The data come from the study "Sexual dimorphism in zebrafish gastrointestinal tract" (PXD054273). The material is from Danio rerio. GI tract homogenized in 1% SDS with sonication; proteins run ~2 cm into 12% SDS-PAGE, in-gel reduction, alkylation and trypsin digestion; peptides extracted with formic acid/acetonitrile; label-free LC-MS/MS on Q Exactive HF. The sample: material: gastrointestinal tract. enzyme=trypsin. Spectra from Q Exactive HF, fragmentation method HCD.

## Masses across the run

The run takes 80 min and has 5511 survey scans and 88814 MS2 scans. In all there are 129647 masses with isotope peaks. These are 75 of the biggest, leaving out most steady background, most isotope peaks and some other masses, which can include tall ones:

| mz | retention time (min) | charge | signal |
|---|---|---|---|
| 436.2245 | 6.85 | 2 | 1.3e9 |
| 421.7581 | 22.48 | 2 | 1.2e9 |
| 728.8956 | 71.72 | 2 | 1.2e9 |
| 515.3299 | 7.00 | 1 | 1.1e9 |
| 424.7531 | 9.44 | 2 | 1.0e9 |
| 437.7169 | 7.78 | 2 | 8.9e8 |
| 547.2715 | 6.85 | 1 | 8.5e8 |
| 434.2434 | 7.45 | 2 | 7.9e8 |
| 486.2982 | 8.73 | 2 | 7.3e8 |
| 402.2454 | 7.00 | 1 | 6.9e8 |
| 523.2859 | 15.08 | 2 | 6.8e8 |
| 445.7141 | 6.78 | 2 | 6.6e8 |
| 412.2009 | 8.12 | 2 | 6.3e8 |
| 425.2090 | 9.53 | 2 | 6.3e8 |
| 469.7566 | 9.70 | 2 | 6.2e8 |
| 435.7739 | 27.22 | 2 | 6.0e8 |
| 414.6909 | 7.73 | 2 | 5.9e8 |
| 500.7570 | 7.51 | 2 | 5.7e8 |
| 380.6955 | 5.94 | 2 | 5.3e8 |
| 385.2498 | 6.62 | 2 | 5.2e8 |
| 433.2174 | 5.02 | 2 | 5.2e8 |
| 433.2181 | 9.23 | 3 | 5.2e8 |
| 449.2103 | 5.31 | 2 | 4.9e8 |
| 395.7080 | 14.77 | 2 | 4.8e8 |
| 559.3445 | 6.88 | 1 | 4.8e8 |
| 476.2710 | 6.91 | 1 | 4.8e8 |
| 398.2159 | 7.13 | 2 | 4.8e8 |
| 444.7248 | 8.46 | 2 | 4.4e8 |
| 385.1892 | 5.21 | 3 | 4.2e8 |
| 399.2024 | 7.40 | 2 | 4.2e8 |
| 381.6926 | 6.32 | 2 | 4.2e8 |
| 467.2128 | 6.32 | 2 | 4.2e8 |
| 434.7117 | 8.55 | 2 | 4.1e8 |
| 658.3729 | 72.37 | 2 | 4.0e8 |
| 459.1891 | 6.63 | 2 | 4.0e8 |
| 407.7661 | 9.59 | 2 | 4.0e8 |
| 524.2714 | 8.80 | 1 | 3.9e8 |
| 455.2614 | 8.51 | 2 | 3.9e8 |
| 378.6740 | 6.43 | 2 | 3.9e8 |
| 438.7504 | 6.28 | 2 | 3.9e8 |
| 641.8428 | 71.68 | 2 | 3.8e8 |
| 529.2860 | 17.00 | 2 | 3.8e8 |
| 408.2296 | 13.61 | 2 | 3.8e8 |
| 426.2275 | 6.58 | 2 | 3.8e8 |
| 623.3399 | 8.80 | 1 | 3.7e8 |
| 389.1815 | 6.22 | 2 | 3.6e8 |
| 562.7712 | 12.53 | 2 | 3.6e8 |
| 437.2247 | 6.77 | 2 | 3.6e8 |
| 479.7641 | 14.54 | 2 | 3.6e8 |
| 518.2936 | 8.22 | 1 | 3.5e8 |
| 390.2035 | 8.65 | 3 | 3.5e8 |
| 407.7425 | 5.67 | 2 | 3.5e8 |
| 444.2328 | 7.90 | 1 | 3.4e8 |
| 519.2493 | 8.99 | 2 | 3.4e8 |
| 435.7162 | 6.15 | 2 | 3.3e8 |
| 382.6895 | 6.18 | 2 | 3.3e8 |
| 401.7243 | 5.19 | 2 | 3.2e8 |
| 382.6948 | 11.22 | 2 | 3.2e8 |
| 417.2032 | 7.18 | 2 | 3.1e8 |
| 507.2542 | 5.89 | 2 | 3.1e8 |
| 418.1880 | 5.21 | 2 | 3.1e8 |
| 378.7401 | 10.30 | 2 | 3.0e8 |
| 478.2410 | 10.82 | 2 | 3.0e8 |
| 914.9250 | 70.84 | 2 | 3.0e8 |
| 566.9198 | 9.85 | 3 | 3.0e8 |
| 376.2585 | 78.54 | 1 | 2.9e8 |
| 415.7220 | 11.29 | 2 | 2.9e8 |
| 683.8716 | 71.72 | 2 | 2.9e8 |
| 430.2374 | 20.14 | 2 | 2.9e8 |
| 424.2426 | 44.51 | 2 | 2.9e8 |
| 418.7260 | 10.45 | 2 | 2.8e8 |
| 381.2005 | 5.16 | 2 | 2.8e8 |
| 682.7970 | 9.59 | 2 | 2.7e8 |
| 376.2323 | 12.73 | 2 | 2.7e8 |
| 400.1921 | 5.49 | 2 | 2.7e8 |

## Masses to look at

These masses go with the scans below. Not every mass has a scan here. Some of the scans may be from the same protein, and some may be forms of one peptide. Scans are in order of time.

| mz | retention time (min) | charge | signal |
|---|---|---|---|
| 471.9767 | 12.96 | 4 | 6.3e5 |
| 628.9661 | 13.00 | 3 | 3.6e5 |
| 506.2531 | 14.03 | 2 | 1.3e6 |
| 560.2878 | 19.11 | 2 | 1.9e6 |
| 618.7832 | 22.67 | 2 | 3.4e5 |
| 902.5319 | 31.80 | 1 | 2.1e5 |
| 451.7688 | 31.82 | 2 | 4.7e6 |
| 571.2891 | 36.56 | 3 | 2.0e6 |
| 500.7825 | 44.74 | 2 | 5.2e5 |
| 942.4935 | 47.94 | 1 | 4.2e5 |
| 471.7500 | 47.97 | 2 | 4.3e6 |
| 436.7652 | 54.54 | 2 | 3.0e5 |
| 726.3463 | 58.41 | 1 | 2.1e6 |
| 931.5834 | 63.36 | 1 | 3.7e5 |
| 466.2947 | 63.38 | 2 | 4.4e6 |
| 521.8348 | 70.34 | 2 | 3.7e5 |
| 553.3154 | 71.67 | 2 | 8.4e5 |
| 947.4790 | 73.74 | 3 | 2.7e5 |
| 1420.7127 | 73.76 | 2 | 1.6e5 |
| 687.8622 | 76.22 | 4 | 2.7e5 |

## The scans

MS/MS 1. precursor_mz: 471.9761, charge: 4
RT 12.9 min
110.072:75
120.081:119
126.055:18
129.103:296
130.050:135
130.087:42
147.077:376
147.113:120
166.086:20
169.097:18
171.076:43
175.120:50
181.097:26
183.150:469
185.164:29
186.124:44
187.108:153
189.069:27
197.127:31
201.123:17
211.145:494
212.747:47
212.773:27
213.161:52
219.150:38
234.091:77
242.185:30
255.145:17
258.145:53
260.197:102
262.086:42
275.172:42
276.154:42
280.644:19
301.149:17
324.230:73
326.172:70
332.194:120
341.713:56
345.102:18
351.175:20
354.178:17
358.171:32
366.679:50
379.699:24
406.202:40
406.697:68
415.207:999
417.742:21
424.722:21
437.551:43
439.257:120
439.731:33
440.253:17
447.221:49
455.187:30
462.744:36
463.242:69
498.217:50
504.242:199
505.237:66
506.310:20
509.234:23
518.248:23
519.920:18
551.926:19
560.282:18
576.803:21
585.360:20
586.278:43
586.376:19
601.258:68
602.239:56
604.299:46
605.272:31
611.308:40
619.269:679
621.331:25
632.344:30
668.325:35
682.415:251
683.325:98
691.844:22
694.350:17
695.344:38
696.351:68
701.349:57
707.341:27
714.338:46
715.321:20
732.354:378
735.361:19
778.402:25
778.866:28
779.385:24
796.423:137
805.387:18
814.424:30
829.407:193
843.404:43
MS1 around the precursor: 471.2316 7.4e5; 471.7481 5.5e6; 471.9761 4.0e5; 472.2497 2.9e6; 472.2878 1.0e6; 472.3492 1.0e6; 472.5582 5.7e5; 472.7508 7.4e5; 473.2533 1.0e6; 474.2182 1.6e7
Proposed peptide: DVNSSTEKEHHDAIFR [fairly high, 90%]
From: Eukaryotic translation initiation factor 4 gamma 2 (eif4g2b, A0A8M1N4J3)
Peaks accounted for: immonium H = 110.072, immonium F = 120.081, y1 = 175.120, a2 = 187.108, a3 = 301.149, y6 2+ = 379.699, y8-NH3 2+ = 504.242, y4 = 506.310, y9 2+ = 576.803, y5-NH3 = 604.299, y5 = 621.331, y11-NH3 2+ = 683.325, y11 2+ = 691.844, y12 2+ = 735.361, y13 2+ = 778.866

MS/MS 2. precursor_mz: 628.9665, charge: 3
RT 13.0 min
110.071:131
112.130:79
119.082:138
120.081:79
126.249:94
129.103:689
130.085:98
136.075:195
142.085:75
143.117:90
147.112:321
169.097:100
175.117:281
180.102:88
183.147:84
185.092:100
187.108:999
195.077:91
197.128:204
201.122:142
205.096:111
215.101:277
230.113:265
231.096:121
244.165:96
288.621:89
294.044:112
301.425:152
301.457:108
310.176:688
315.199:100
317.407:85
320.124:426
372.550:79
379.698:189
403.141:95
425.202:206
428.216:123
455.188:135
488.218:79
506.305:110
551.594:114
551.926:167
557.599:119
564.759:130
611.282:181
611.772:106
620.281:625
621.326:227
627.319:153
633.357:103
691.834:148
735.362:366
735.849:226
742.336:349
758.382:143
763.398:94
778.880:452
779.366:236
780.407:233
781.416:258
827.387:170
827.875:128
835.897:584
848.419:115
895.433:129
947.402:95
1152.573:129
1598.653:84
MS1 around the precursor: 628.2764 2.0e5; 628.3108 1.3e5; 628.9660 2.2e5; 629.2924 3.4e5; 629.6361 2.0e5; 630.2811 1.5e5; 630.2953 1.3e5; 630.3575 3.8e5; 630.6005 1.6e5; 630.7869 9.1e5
The same neutral mass as scan 1, in a different charge state and at about the same time. The peaks in common include scan 1's y1, y4, y5, y6 2+, y11 2+, y12 2+ and y13 2+.
Proposed peptide: DVNSSTEKEHHDAIFR [high, 99%]
From: Eukaryotic translation initiation factor 4 gamma 2 (eif4g2b, A0A8M1N4J3)
Peaks accounted for: immonium H = 110.071, immonium F = 120.081, y1 = 175.117, a2 = 187.108, b2 = 215.101, y6 2+ = 379.698, y4 = 506.305, y14 3+ = 557.599, y5 = 621.326, y11 2+ = 691.834, y12 2+ = 735.362, y6 = 758.382, y13 2+ = 778.880, y14-NH3 2+ = 827.387, y14 2+ = 835.897, y7 = 895.433, y9 = 1152.573

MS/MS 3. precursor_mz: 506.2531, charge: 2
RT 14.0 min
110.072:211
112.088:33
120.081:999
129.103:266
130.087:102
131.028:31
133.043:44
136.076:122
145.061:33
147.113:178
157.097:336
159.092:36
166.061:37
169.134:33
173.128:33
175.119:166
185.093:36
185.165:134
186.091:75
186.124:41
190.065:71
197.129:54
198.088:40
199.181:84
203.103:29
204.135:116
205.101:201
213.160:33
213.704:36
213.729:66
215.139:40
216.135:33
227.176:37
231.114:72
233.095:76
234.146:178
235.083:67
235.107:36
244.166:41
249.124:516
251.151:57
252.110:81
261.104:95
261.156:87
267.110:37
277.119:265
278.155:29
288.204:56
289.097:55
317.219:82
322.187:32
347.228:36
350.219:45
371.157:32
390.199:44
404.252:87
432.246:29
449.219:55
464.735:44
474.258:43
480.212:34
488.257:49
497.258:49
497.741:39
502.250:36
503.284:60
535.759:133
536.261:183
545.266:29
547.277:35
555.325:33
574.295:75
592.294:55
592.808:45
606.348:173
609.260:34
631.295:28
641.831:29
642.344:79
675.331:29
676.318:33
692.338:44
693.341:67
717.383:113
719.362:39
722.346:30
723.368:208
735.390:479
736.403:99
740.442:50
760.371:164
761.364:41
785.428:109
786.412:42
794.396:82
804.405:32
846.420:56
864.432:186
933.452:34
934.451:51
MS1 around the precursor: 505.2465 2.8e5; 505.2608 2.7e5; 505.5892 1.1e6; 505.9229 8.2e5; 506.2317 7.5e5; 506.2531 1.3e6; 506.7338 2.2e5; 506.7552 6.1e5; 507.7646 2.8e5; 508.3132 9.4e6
Proposed peptide: FEETTGISK [high, 99%]
From: Bifunctional epoxide hydrolase 2 (ephx2, Q5PRC6)
Peaks accounted for: immonium F = 120.081, y1-H2O = 129.103, y1-NH3 = 130.087, y1 = 147.113, y2-H2O = 216.135, y2 = 234.146, a2 = 249.124, b2 = 277.119, y3 = 347.228, y4 = 404.252, prec-NH3 2+ = 497.741, y6 = 606.348, y7-H2O = 717.383, y7 = 735.390, y8-H2O = 846.420, y8 = 864.432
Probably mixed in: TMVIHEKEDDLGK, charge 3, m/z 505.59; its peaks: y2 = 204.135, b2 = 233.095, y3 = 317.219, y4 = 432.246, y5 = 547.277, y6 = 676.318, y8 = 933.452

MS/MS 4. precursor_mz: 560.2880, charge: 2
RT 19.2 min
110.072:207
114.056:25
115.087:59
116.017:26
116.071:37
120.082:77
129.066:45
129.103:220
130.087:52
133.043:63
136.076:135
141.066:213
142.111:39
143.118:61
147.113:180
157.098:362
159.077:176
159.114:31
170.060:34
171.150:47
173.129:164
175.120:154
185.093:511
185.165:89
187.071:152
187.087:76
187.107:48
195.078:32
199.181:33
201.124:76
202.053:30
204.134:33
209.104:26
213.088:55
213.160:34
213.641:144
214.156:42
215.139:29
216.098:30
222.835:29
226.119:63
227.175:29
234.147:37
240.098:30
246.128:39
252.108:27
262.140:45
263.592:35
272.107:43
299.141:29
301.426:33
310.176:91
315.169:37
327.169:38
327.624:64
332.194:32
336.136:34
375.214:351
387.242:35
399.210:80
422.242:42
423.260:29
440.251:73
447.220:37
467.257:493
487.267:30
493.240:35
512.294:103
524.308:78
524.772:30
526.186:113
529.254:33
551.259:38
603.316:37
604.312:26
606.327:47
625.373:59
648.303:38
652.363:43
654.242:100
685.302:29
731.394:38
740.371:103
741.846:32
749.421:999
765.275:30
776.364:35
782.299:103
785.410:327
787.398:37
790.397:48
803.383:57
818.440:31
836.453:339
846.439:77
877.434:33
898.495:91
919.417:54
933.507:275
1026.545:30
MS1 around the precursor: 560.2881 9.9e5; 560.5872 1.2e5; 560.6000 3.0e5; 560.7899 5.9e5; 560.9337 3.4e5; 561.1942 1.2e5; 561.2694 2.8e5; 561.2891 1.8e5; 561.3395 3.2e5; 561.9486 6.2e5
Proposed peptide: ADPSPQTIYK [high, 99%]
From: Eukaryotic translation initiation factor 4 gamma 2 (eif4g2b, A0A8M1N4J3)
Peaks accounted for: y1-H2O = 129.103, y1-NH3 = 130.087, immonium Y = 136.076, y1 = 147.113, a2 = 159.077, b2 = 187.071, y2 = 310.176, internal PQT = 327.169, y6 2+ = 375.214, y3 = 423.260, internal PQTI = 440.251, y8 2+ = 467.257, y4 = 524.308, y9 2+ = 524.772, internal PQTIY = 603.316, y5 = 652.363, y6 = 749.421, y7-H2O = 818.440, y7 = 836.453, y8 = 933.507
Probably mixed in: HNGGC(cam)QQIC(cam)LLSHR, charge 3, m/z 560.60; its peaks: y1 = 175.120, b2 = 252.108, y3 = 399.210, y4 = 512.294, b5 = 526.186, b6 = 654.242, b7 = 782.299, y6 = 785.410, y7 = 898.495

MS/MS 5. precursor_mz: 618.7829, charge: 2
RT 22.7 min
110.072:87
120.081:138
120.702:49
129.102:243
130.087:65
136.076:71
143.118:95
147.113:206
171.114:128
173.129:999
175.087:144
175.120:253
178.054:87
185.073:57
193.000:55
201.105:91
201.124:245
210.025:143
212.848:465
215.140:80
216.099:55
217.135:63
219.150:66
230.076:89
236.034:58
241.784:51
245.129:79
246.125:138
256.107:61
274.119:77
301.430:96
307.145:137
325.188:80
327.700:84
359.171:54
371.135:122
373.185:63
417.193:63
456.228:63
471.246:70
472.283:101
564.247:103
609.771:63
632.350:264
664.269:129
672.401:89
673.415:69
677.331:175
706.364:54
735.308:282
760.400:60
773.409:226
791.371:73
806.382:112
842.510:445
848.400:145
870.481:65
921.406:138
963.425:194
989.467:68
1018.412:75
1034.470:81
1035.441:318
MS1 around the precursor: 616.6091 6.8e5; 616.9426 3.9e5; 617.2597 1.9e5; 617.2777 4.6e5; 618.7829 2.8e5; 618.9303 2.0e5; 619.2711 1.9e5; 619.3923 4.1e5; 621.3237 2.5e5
Proposed peptide: SINDELEQC(cam)K picked at isotope +1 [high, 99%]
From: Sarcolemma associated protein a isoform X1 (slmapa, A0ACD6B800)
Peaks accounted for: y1-H2O = 129.102, y1-NH3 = 130.087, y1 = 147.113, a2 = 173.129, b2 = 201.124, y2 = 307.145, y3-H2O = 417.193, y4 = 564.247, prec-NH3 2+ = 609.771, y5 = 677.331, y6 = 806.382, y7 = 921.406, y8-NH3 = 1018.412, y8 = 1035.441

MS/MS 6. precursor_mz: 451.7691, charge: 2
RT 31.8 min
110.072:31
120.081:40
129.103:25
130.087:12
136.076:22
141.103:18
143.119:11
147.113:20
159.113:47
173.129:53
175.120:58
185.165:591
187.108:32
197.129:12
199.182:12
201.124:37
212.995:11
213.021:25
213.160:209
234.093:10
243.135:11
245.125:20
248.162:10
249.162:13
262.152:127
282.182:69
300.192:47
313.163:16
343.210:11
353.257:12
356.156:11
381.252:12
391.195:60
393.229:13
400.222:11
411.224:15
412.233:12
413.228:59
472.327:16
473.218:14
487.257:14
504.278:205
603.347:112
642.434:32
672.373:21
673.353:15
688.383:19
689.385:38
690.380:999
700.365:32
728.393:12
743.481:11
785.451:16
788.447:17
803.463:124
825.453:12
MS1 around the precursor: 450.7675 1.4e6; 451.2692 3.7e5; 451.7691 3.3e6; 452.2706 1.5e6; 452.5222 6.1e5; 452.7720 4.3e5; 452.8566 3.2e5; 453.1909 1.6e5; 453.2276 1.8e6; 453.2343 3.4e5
Proposed peptide: VLSVLESR [high, 98%]
From: Bifunctional epoxide hydrolase 2 (ephx2, Q5PRC6)
Peaks accounted for: internal SV-CO = 159.113, internal LS-CO = 173.129, y1 = 175.120, a2 = 185.165, internal SV = 187.108, internal LS = 201.124, b2 = 213.160, internal LE = 243.135, y2-NH3 = 245.125, y2 = 262.152, b3-H2O = 282.182, b3 = 300.192, b4-H2O = 381.252, y3 = 391.195, y7-H2O 2+ = 393.229, y4-NH3 = 487.257, y4 = 504.278, y5 = 603.347, y6-H2O = 672.373, y6-NH3 = 673.353, y6 = 690.380, y7-H2O = 785.451, y7 = 803.463

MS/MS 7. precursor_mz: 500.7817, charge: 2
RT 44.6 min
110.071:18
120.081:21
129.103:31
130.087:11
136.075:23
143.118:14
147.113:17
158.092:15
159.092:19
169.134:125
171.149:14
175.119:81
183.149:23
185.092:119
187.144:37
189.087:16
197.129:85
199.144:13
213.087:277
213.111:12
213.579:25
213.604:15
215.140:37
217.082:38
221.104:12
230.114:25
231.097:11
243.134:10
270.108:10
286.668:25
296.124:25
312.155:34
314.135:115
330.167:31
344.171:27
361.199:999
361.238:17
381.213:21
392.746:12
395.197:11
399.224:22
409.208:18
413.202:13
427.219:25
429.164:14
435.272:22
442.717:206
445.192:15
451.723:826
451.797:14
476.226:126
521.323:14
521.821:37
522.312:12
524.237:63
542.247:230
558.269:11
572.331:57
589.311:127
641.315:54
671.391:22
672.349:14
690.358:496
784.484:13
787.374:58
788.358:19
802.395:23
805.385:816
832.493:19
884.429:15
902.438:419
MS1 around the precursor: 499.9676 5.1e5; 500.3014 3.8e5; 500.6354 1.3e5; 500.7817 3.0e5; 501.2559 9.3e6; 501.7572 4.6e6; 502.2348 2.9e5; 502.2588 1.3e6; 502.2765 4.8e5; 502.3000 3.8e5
Proposed peptide: TDLVHFIR [low, 60%]
From: protein disulfide-isomerase (PDIA2, Q1RM43), if the peptide is right
Peaks accounted for: immonium H = 110.071, immonium F = 120.081, y1-NH3 = 158.092, y1 = 175.119, a2 = 189.087, b2 = 217.082, y4 2+ = 286.668, b3-H2O = 312.155, b3 = 330.167, y6 2+ = 392.746, y3 = 435.272, y4 = 572.331, y6 = 784.484

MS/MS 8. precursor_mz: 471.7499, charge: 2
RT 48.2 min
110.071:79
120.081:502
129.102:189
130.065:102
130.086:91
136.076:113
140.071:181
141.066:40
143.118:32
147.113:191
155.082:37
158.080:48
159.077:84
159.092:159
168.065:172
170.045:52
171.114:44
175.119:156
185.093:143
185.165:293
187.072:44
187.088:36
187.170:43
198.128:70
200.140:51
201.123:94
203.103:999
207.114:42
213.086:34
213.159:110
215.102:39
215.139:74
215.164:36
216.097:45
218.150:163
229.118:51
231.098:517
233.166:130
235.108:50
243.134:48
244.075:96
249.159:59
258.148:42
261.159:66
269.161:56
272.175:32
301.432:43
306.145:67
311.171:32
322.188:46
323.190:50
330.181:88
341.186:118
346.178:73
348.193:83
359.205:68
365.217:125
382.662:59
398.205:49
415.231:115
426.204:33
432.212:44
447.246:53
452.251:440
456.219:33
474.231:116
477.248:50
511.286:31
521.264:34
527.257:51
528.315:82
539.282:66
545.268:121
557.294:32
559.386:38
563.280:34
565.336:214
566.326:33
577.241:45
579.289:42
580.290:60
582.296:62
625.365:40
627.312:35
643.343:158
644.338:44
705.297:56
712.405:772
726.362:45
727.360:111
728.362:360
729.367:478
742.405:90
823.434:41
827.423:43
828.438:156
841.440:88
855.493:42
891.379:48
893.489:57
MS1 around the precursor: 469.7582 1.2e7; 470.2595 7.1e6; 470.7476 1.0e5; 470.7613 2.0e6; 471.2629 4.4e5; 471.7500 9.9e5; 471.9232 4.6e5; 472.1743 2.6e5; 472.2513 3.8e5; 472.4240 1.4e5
Proposed peptide: TEFISFAK [high, 99%]
From: Deoxyribonuclease-2-alpha (dnase2, B0JZP5)
Peaks accounted for: immonium F = 120.081, y1-H2O = 129.102, y1-NH3 = 130.086, y1 = 147.113, y2-H2O = 200.140, y2-NH3 = 201.123, a2 = 203.103, b2-H2O = 213.086, y2 = 218.150, b2 = 231.098, internal SFA = 306.145, y3-NH3 = 348.193, y3 = 365.217, y4 = 452.251, y5 = 565.336, y6 = 712.405, y7-H2O = 823.434, y7 = 841.440

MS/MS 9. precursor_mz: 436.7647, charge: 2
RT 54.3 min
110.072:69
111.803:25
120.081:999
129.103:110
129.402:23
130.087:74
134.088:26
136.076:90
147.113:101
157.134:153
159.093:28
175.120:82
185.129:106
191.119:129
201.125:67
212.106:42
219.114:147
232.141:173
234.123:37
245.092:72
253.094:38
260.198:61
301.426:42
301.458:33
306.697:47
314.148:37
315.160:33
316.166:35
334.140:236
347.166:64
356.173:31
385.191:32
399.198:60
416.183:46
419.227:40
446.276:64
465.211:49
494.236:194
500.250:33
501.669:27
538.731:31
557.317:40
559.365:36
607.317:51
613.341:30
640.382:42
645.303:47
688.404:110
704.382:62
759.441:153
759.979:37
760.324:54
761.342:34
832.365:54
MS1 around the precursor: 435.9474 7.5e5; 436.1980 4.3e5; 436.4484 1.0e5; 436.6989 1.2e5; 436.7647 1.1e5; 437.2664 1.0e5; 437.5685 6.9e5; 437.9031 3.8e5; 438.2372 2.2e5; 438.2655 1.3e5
Proposed peptide: LAEIWLK [high, 99%]
From: Myoferlin (myofl, A0A8N7T5L8)
Peaks accounted for: y1-H2O = 129.103, y1-NH3 = 130.087, y1 = 147.113, a2 = 157.134, immonium W = 159.093, b2 = 185.129, y2 = 260.198, y3 = 446.276, internal AEIW = 500.250, y4 = 559.365, b5 = 613.341, y5 = 688.404, y6 = 759.441

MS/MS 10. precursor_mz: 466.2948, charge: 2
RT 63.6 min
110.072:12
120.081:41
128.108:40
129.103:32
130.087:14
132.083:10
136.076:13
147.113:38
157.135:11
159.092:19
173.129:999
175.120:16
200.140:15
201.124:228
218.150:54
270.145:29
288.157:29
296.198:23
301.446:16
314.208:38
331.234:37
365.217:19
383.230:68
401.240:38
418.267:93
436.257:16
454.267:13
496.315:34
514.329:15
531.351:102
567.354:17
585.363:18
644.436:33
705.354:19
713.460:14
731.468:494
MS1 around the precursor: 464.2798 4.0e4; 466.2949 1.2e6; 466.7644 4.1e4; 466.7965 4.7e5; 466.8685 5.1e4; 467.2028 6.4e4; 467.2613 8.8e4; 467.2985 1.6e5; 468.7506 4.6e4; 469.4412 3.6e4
Proposed peptide: SISLLSLAK [high, 99%]
From: Deoxyribonuclease-2-alpha (dnase2, B0JZP5)
Peaks accounted for: y1-H2O = 129.103, y1-NH3 = 130.087, y1 = 147.113, a2 = 173.129, y2-H2O = 200.140, b2 = 201.124, y2 = 218.150, b3-H2O = 270.145, b3 = 288.157, y3-NH3 = 314.208, y3 = 331.234, b4-H2O = 383.230, b4 = 401.240, y4 = 418.267, b5-H2O = 496.315, b5 = 514.329, y5 = 531.351, y6 = 644.436, y7-H2O = 713.460, y7 = 731.468

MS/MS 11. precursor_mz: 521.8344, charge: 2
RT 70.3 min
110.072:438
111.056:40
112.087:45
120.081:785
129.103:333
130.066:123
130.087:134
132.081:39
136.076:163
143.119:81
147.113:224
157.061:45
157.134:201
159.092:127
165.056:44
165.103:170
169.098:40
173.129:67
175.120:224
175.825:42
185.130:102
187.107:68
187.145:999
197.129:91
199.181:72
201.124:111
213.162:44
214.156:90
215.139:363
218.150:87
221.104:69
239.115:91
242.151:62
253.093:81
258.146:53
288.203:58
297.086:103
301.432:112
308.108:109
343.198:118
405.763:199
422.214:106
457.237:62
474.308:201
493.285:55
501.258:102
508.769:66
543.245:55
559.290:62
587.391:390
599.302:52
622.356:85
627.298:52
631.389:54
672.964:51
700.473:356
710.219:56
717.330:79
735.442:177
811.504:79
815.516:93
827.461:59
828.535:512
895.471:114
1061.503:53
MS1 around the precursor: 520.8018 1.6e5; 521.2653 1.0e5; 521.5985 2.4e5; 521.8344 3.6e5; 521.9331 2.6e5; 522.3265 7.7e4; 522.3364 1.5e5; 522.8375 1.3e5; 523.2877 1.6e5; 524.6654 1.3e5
Proposed peptide: TLQILSVIR [high, 99%]
From: Squalene synthase (fdft1, A0A8M9PPK1)
Peaks accounted for: immonium R-NH3 = 112.087, y1 = 175.120, a2 = 187.145, b2-H2O = 197.129, b2 = 215.139, y2 = 288.203, b3 = 343.198, y7-H2O 2+ = 405.763, y4 = 474.308, y5 = 587.391, y6 = 700.473, y7-NH3 = 811.504, y7 = 828.535

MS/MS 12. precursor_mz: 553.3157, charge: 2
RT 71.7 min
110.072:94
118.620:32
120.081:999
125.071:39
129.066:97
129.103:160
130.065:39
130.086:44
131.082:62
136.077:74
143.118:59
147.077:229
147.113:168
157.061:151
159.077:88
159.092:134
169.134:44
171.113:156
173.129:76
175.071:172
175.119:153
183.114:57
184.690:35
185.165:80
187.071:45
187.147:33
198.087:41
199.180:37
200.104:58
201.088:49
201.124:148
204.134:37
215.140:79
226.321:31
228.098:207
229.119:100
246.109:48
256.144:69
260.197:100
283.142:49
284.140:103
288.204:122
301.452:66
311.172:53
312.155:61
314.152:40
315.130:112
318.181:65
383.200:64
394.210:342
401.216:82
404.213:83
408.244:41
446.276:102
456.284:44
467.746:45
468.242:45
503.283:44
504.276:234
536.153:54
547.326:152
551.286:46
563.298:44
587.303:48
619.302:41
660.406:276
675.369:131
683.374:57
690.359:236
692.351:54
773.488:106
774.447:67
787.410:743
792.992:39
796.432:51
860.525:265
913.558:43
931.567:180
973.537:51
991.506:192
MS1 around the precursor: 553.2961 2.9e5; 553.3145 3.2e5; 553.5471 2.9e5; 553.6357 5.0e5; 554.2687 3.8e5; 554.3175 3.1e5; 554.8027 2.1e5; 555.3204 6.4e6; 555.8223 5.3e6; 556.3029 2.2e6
Proposed peptide: SSASILTWLK [high, 99%]
From: protein disulfide-isomerase (PDIA2, Q1RM43)
Peaks accounted for: y1-H2O = 129.103, y1-NH3 = 130.086, a2 = 147.077, y1 = 147.113, b2-H2O = 157.061, immonium W = 159.092, b2 = 175.071, b3-H2O = 228.098, b3 = 246.109, y2 = 260.197, b4-H2O = 315.130, internal LTW = 401.216, y3 = 446.276, y4 = 547.326, y5 = 660.406, y6 = 773.488, y7 = 860.525, y8-H2O = 913.558, y8 = 931.567

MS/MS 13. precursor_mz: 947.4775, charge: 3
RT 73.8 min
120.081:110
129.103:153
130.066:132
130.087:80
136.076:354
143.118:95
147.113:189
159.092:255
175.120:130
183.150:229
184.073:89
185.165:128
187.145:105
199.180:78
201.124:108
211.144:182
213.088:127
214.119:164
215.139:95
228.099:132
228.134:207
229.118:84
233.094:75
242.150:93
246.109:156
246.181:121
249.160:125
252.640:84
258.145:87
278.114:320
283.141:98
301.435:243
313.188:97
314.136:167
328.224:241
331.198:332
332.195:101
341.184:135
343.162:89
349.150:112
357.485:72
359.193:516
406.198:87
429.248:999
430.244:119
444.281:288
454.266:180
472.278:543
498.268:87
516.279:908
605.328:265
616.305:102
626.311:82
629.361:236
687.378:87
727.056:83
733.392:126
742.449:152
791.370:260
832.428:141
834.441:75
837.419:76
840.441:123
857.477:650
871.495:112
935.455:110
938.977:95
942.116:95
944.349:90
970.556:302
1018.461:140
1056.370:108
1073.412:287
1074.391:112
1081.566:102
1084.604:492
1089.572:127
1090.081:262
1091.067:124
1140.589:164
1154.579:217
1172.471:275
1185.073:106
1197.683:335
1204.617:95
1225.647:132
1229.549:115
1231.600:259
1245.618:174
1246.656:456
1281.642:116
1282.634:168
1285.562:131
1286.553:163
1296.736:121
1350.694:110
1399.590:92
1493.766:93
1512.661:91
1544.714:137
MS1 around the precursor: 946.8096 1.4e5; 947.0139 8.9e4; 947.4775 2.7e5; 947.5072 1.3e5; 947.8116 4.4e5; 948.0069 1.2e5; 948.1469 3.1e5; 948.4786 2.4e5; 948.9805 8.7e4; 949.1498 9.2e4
Proposed peptide: STGILPSDC(cam)SPNWEVLNIDLISPGQK [high, 99%]
From: Deoxyribonuclease-2-alpha (dnase2, B0JZP5)
Peaks accounted for: y1-H2O = 129.103, y1-NH3 = 130.087, y1 = 147.113, immonium W = 159.092, b3-H2O = 228.099, b3 = 246.109, y2-NH3 = 258.145, internal PGQ = 283.141, a4 = 331.198, y3 = 332.195, b4-H2O = 341.184, internal NID = 343.162, b4 = 359.193, y4 = 429.248, a5 = 444.281, b5-H2O = 454.266, b5 = 472.278, y5-H2O = 498.268, y5 = 516.279, y6 = 629.361, y7 = 742.449, y8-NH3 = 840.441, y8 = 857.477, y9 = 970.556, b10 = 1018.461, y10 = 1084.604, y21 2+ = 1185.073, y11 = 1197.683, b12 = 1229.549, y12 = 1296.736

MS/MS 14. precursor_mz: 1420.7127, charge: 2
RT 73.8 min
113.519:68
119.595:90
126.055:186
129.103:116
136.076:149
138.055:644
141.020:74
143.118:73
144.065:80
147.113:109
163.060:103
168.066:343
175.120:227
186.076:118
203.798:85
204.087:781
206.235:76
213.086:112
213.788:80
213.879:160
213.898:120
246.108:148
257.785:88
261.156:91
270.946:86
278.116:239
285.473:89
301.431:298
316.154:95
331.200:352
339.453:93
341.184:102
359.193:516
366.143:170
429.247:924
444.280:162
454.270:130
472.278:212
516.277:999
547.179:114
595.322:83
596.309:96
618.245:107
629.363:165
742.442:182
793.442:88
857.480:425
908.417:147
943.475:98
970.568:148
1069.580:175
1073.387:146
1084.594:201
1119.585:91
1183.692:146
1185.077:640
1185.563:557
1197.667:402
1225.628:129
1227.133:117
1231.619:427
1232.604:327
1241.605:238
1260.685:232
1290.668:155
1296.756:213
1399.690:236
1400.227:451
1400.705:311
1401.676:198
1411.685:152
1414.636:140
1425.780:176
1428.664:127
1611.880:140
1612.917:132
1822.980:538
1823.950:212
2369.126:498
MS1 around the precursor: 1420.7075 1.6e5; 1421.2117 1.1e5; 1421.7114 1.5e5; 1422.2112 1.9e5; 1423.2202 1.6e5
Same neutral mass as scan 13, in a different charge state and at about the same time. Shared peaks include that scan's y6, y7, y8, y9, y10, y11, y12 and y21 2+.
Proposed peptide: STGILPSDC(cam)SPNWEVLNIDLISPGQK [high, 99%]
From: Deoxyribonuclease-2-alpha (dnase2, B0JZP5)
Peaks accounted for: y1-H2O = 129.103, y1 = 147.113, b3 = 246.108, a4 = 331.200, b4-H2O = 341.184, b4 = 359.193, y4 = 429.247, a5 = 444.280, b5-H2O = 454.270, b5 = 472.278, y5 = 516.277, internal PSDC(cam)S = 547.179, y6 = 629.363, y7 = 742.442, y8 = 857.480, y9 = 970.568, y10 = 1084.594, y21 2+ = 1185.077, y11 = 1197.667, y22-H2O 2+ = 1232.604, y22 2+ = 1241.605, y12 = 1296.756, prec-H2O 2+ = 1411.685, y13 = 1425.780, y14 = 1611.880, y16 = 1822.980, y21 = 2369.126

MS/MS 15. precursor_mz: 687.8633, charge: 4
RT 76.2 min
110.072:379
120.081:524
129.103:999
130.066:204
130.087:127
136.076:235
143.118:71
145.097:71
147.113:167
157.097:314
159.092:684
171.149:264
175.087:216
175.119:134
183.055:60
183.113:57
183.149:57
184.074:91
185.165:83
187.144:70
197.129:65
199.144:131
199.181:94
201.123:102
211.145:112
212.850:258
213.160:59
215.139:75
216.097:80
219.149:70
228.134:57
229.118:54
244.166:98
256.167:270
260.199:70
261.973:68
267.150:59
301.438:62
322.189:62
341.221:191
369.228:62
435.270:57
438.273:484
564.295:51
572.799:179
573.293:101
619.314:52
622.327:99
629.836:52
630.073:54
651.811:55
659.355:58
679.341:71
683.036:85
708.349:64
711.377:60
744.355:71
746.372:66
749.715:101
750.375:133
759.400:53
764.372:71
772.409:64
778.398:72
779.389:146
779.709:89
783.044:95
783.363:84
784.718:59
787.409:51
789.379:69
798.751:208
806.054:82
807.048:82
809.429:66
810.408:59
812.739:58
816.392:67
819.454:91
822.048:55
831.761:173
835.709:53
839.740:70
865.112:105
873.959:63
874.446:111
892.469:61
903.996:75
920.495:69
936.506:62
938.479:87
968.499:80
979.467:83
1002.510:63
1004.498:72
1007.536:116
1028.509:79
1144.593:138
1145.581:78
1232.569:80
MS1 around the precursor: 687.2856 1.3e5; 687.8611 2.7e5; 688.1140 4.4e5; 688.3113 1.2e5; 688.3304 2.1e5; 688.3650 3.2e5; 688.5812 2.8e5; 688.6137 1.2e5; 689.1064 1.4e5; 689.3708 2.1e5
Proposed peptide: GVVVFDKEQGFWLVHSTPHFPPPK [high, 99%]
From: Deoxyribonuclease-2-alpha (dnase2, B0JZP5)
Peaks accounted for: immonium H = 110.072, immonium F = 120.081, a2 = 129.103, y1-NH3 = 130.087, y1 = 147.113, b2 = 157.097, immonium W = 159.092, internal VV-CO = 171.149, internal LV-CO = 185.165, internal VV = 199.144, internal LV = 213.160, y2 = 244.166, b3 = 256.167, y3 = 341.221, y4 = 438.273, y10-NH3 2+ = 564.295, y10 2+ = 572.799, y11 2+ = 622.327, y18 3+ = 711.377, y19 3+ = 749.715, y20 3+ = 798.751, y7 = 819.454, y21 3+ = 831.761, y15 2+ = 873.959, y8 = 920.495, b9 = 1002.510, y9 = 1007.536, y10 = 1144.593

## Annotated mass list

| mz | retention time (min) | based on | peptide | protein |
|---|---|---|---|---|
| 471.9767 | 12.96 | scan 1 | DVNSSTEKEHHDAIFR | eif4g2b |
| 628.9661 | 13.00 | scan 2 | DVNSSTEKEHHDAIFR | eif4g2b |
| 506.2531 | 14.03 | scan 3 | FEETTGISK | ephx2 |
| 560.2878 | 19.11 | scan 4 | ADPSPQTIYK | eif4g2b |
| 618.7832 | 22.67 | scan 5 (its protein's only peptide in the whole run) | SINDELEQC(cam)K picked at isotope +1 | slmapa (rests on one peptide) |
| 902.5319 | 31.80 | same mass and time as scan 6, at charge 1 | VLSVLESR | ephx2 |
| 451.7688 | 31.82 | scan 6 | VLSVLESR | ephx2 |
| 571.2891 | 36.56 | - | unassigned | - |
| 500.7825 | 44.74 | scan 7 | TDLVHFIR (uncertain) | PDIA2, if the peptide is right |
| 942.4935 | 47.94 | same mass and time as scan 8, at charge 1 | TEFISFAK | dnase2 |
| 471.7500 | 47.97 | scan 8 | TEFISFAK | dnase2 |
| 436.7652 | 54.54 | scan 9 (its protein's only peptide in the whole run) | LAEIWLK | myofl (rests on one peptide) |
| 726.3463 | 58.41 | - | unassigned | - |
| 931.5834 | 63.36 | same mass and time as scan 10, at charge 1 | SISLLSLAK | dnase2 |
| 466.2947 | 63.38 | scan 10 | SISLLSLAK | dnase2 |
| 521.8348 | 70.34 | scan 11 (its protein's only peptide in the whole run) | TLQILSVIR | fdft1 (rests on one peptide) |
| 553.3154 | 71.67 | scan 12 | SSASILTWLK | PDIA2 |
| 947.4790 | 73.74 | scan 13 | STGILPSDC(cam)SPNWEVLNIDLISPGQK | dnase2 |
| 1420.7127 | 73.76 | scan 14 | STGILPSDC(cam)SPNWEVLNIDLISPGQK | dnase2 |
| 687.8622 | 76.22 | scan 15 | GVVVFDKEQGFWLVHSTPHFPPPK | dnase2 |

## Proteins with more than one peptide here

- Scans 1, 2 and 4: 2 peptides of Eukaryotic translation initiation factor 4 gamma 2 (eif4g2b, A0A8M1N4J3). These scans cover residues 59-74 and 735-744 of its 898 residues.
- Scans 3 and 6: 2 peptides of Bifunctional epoxide hydrolase 2 (ephx2, Q5PRC6). These scans cover residues 25-33 and 137-144 of its 557 residues.
- Scans 8, 10, 13, 14 and 15: 4 peptides of Deoxyribonuclease-2-alpha (dnase2, B0JZP5). These scans cover residues 115-138, 218-234 and 263-288 of its 367 residues.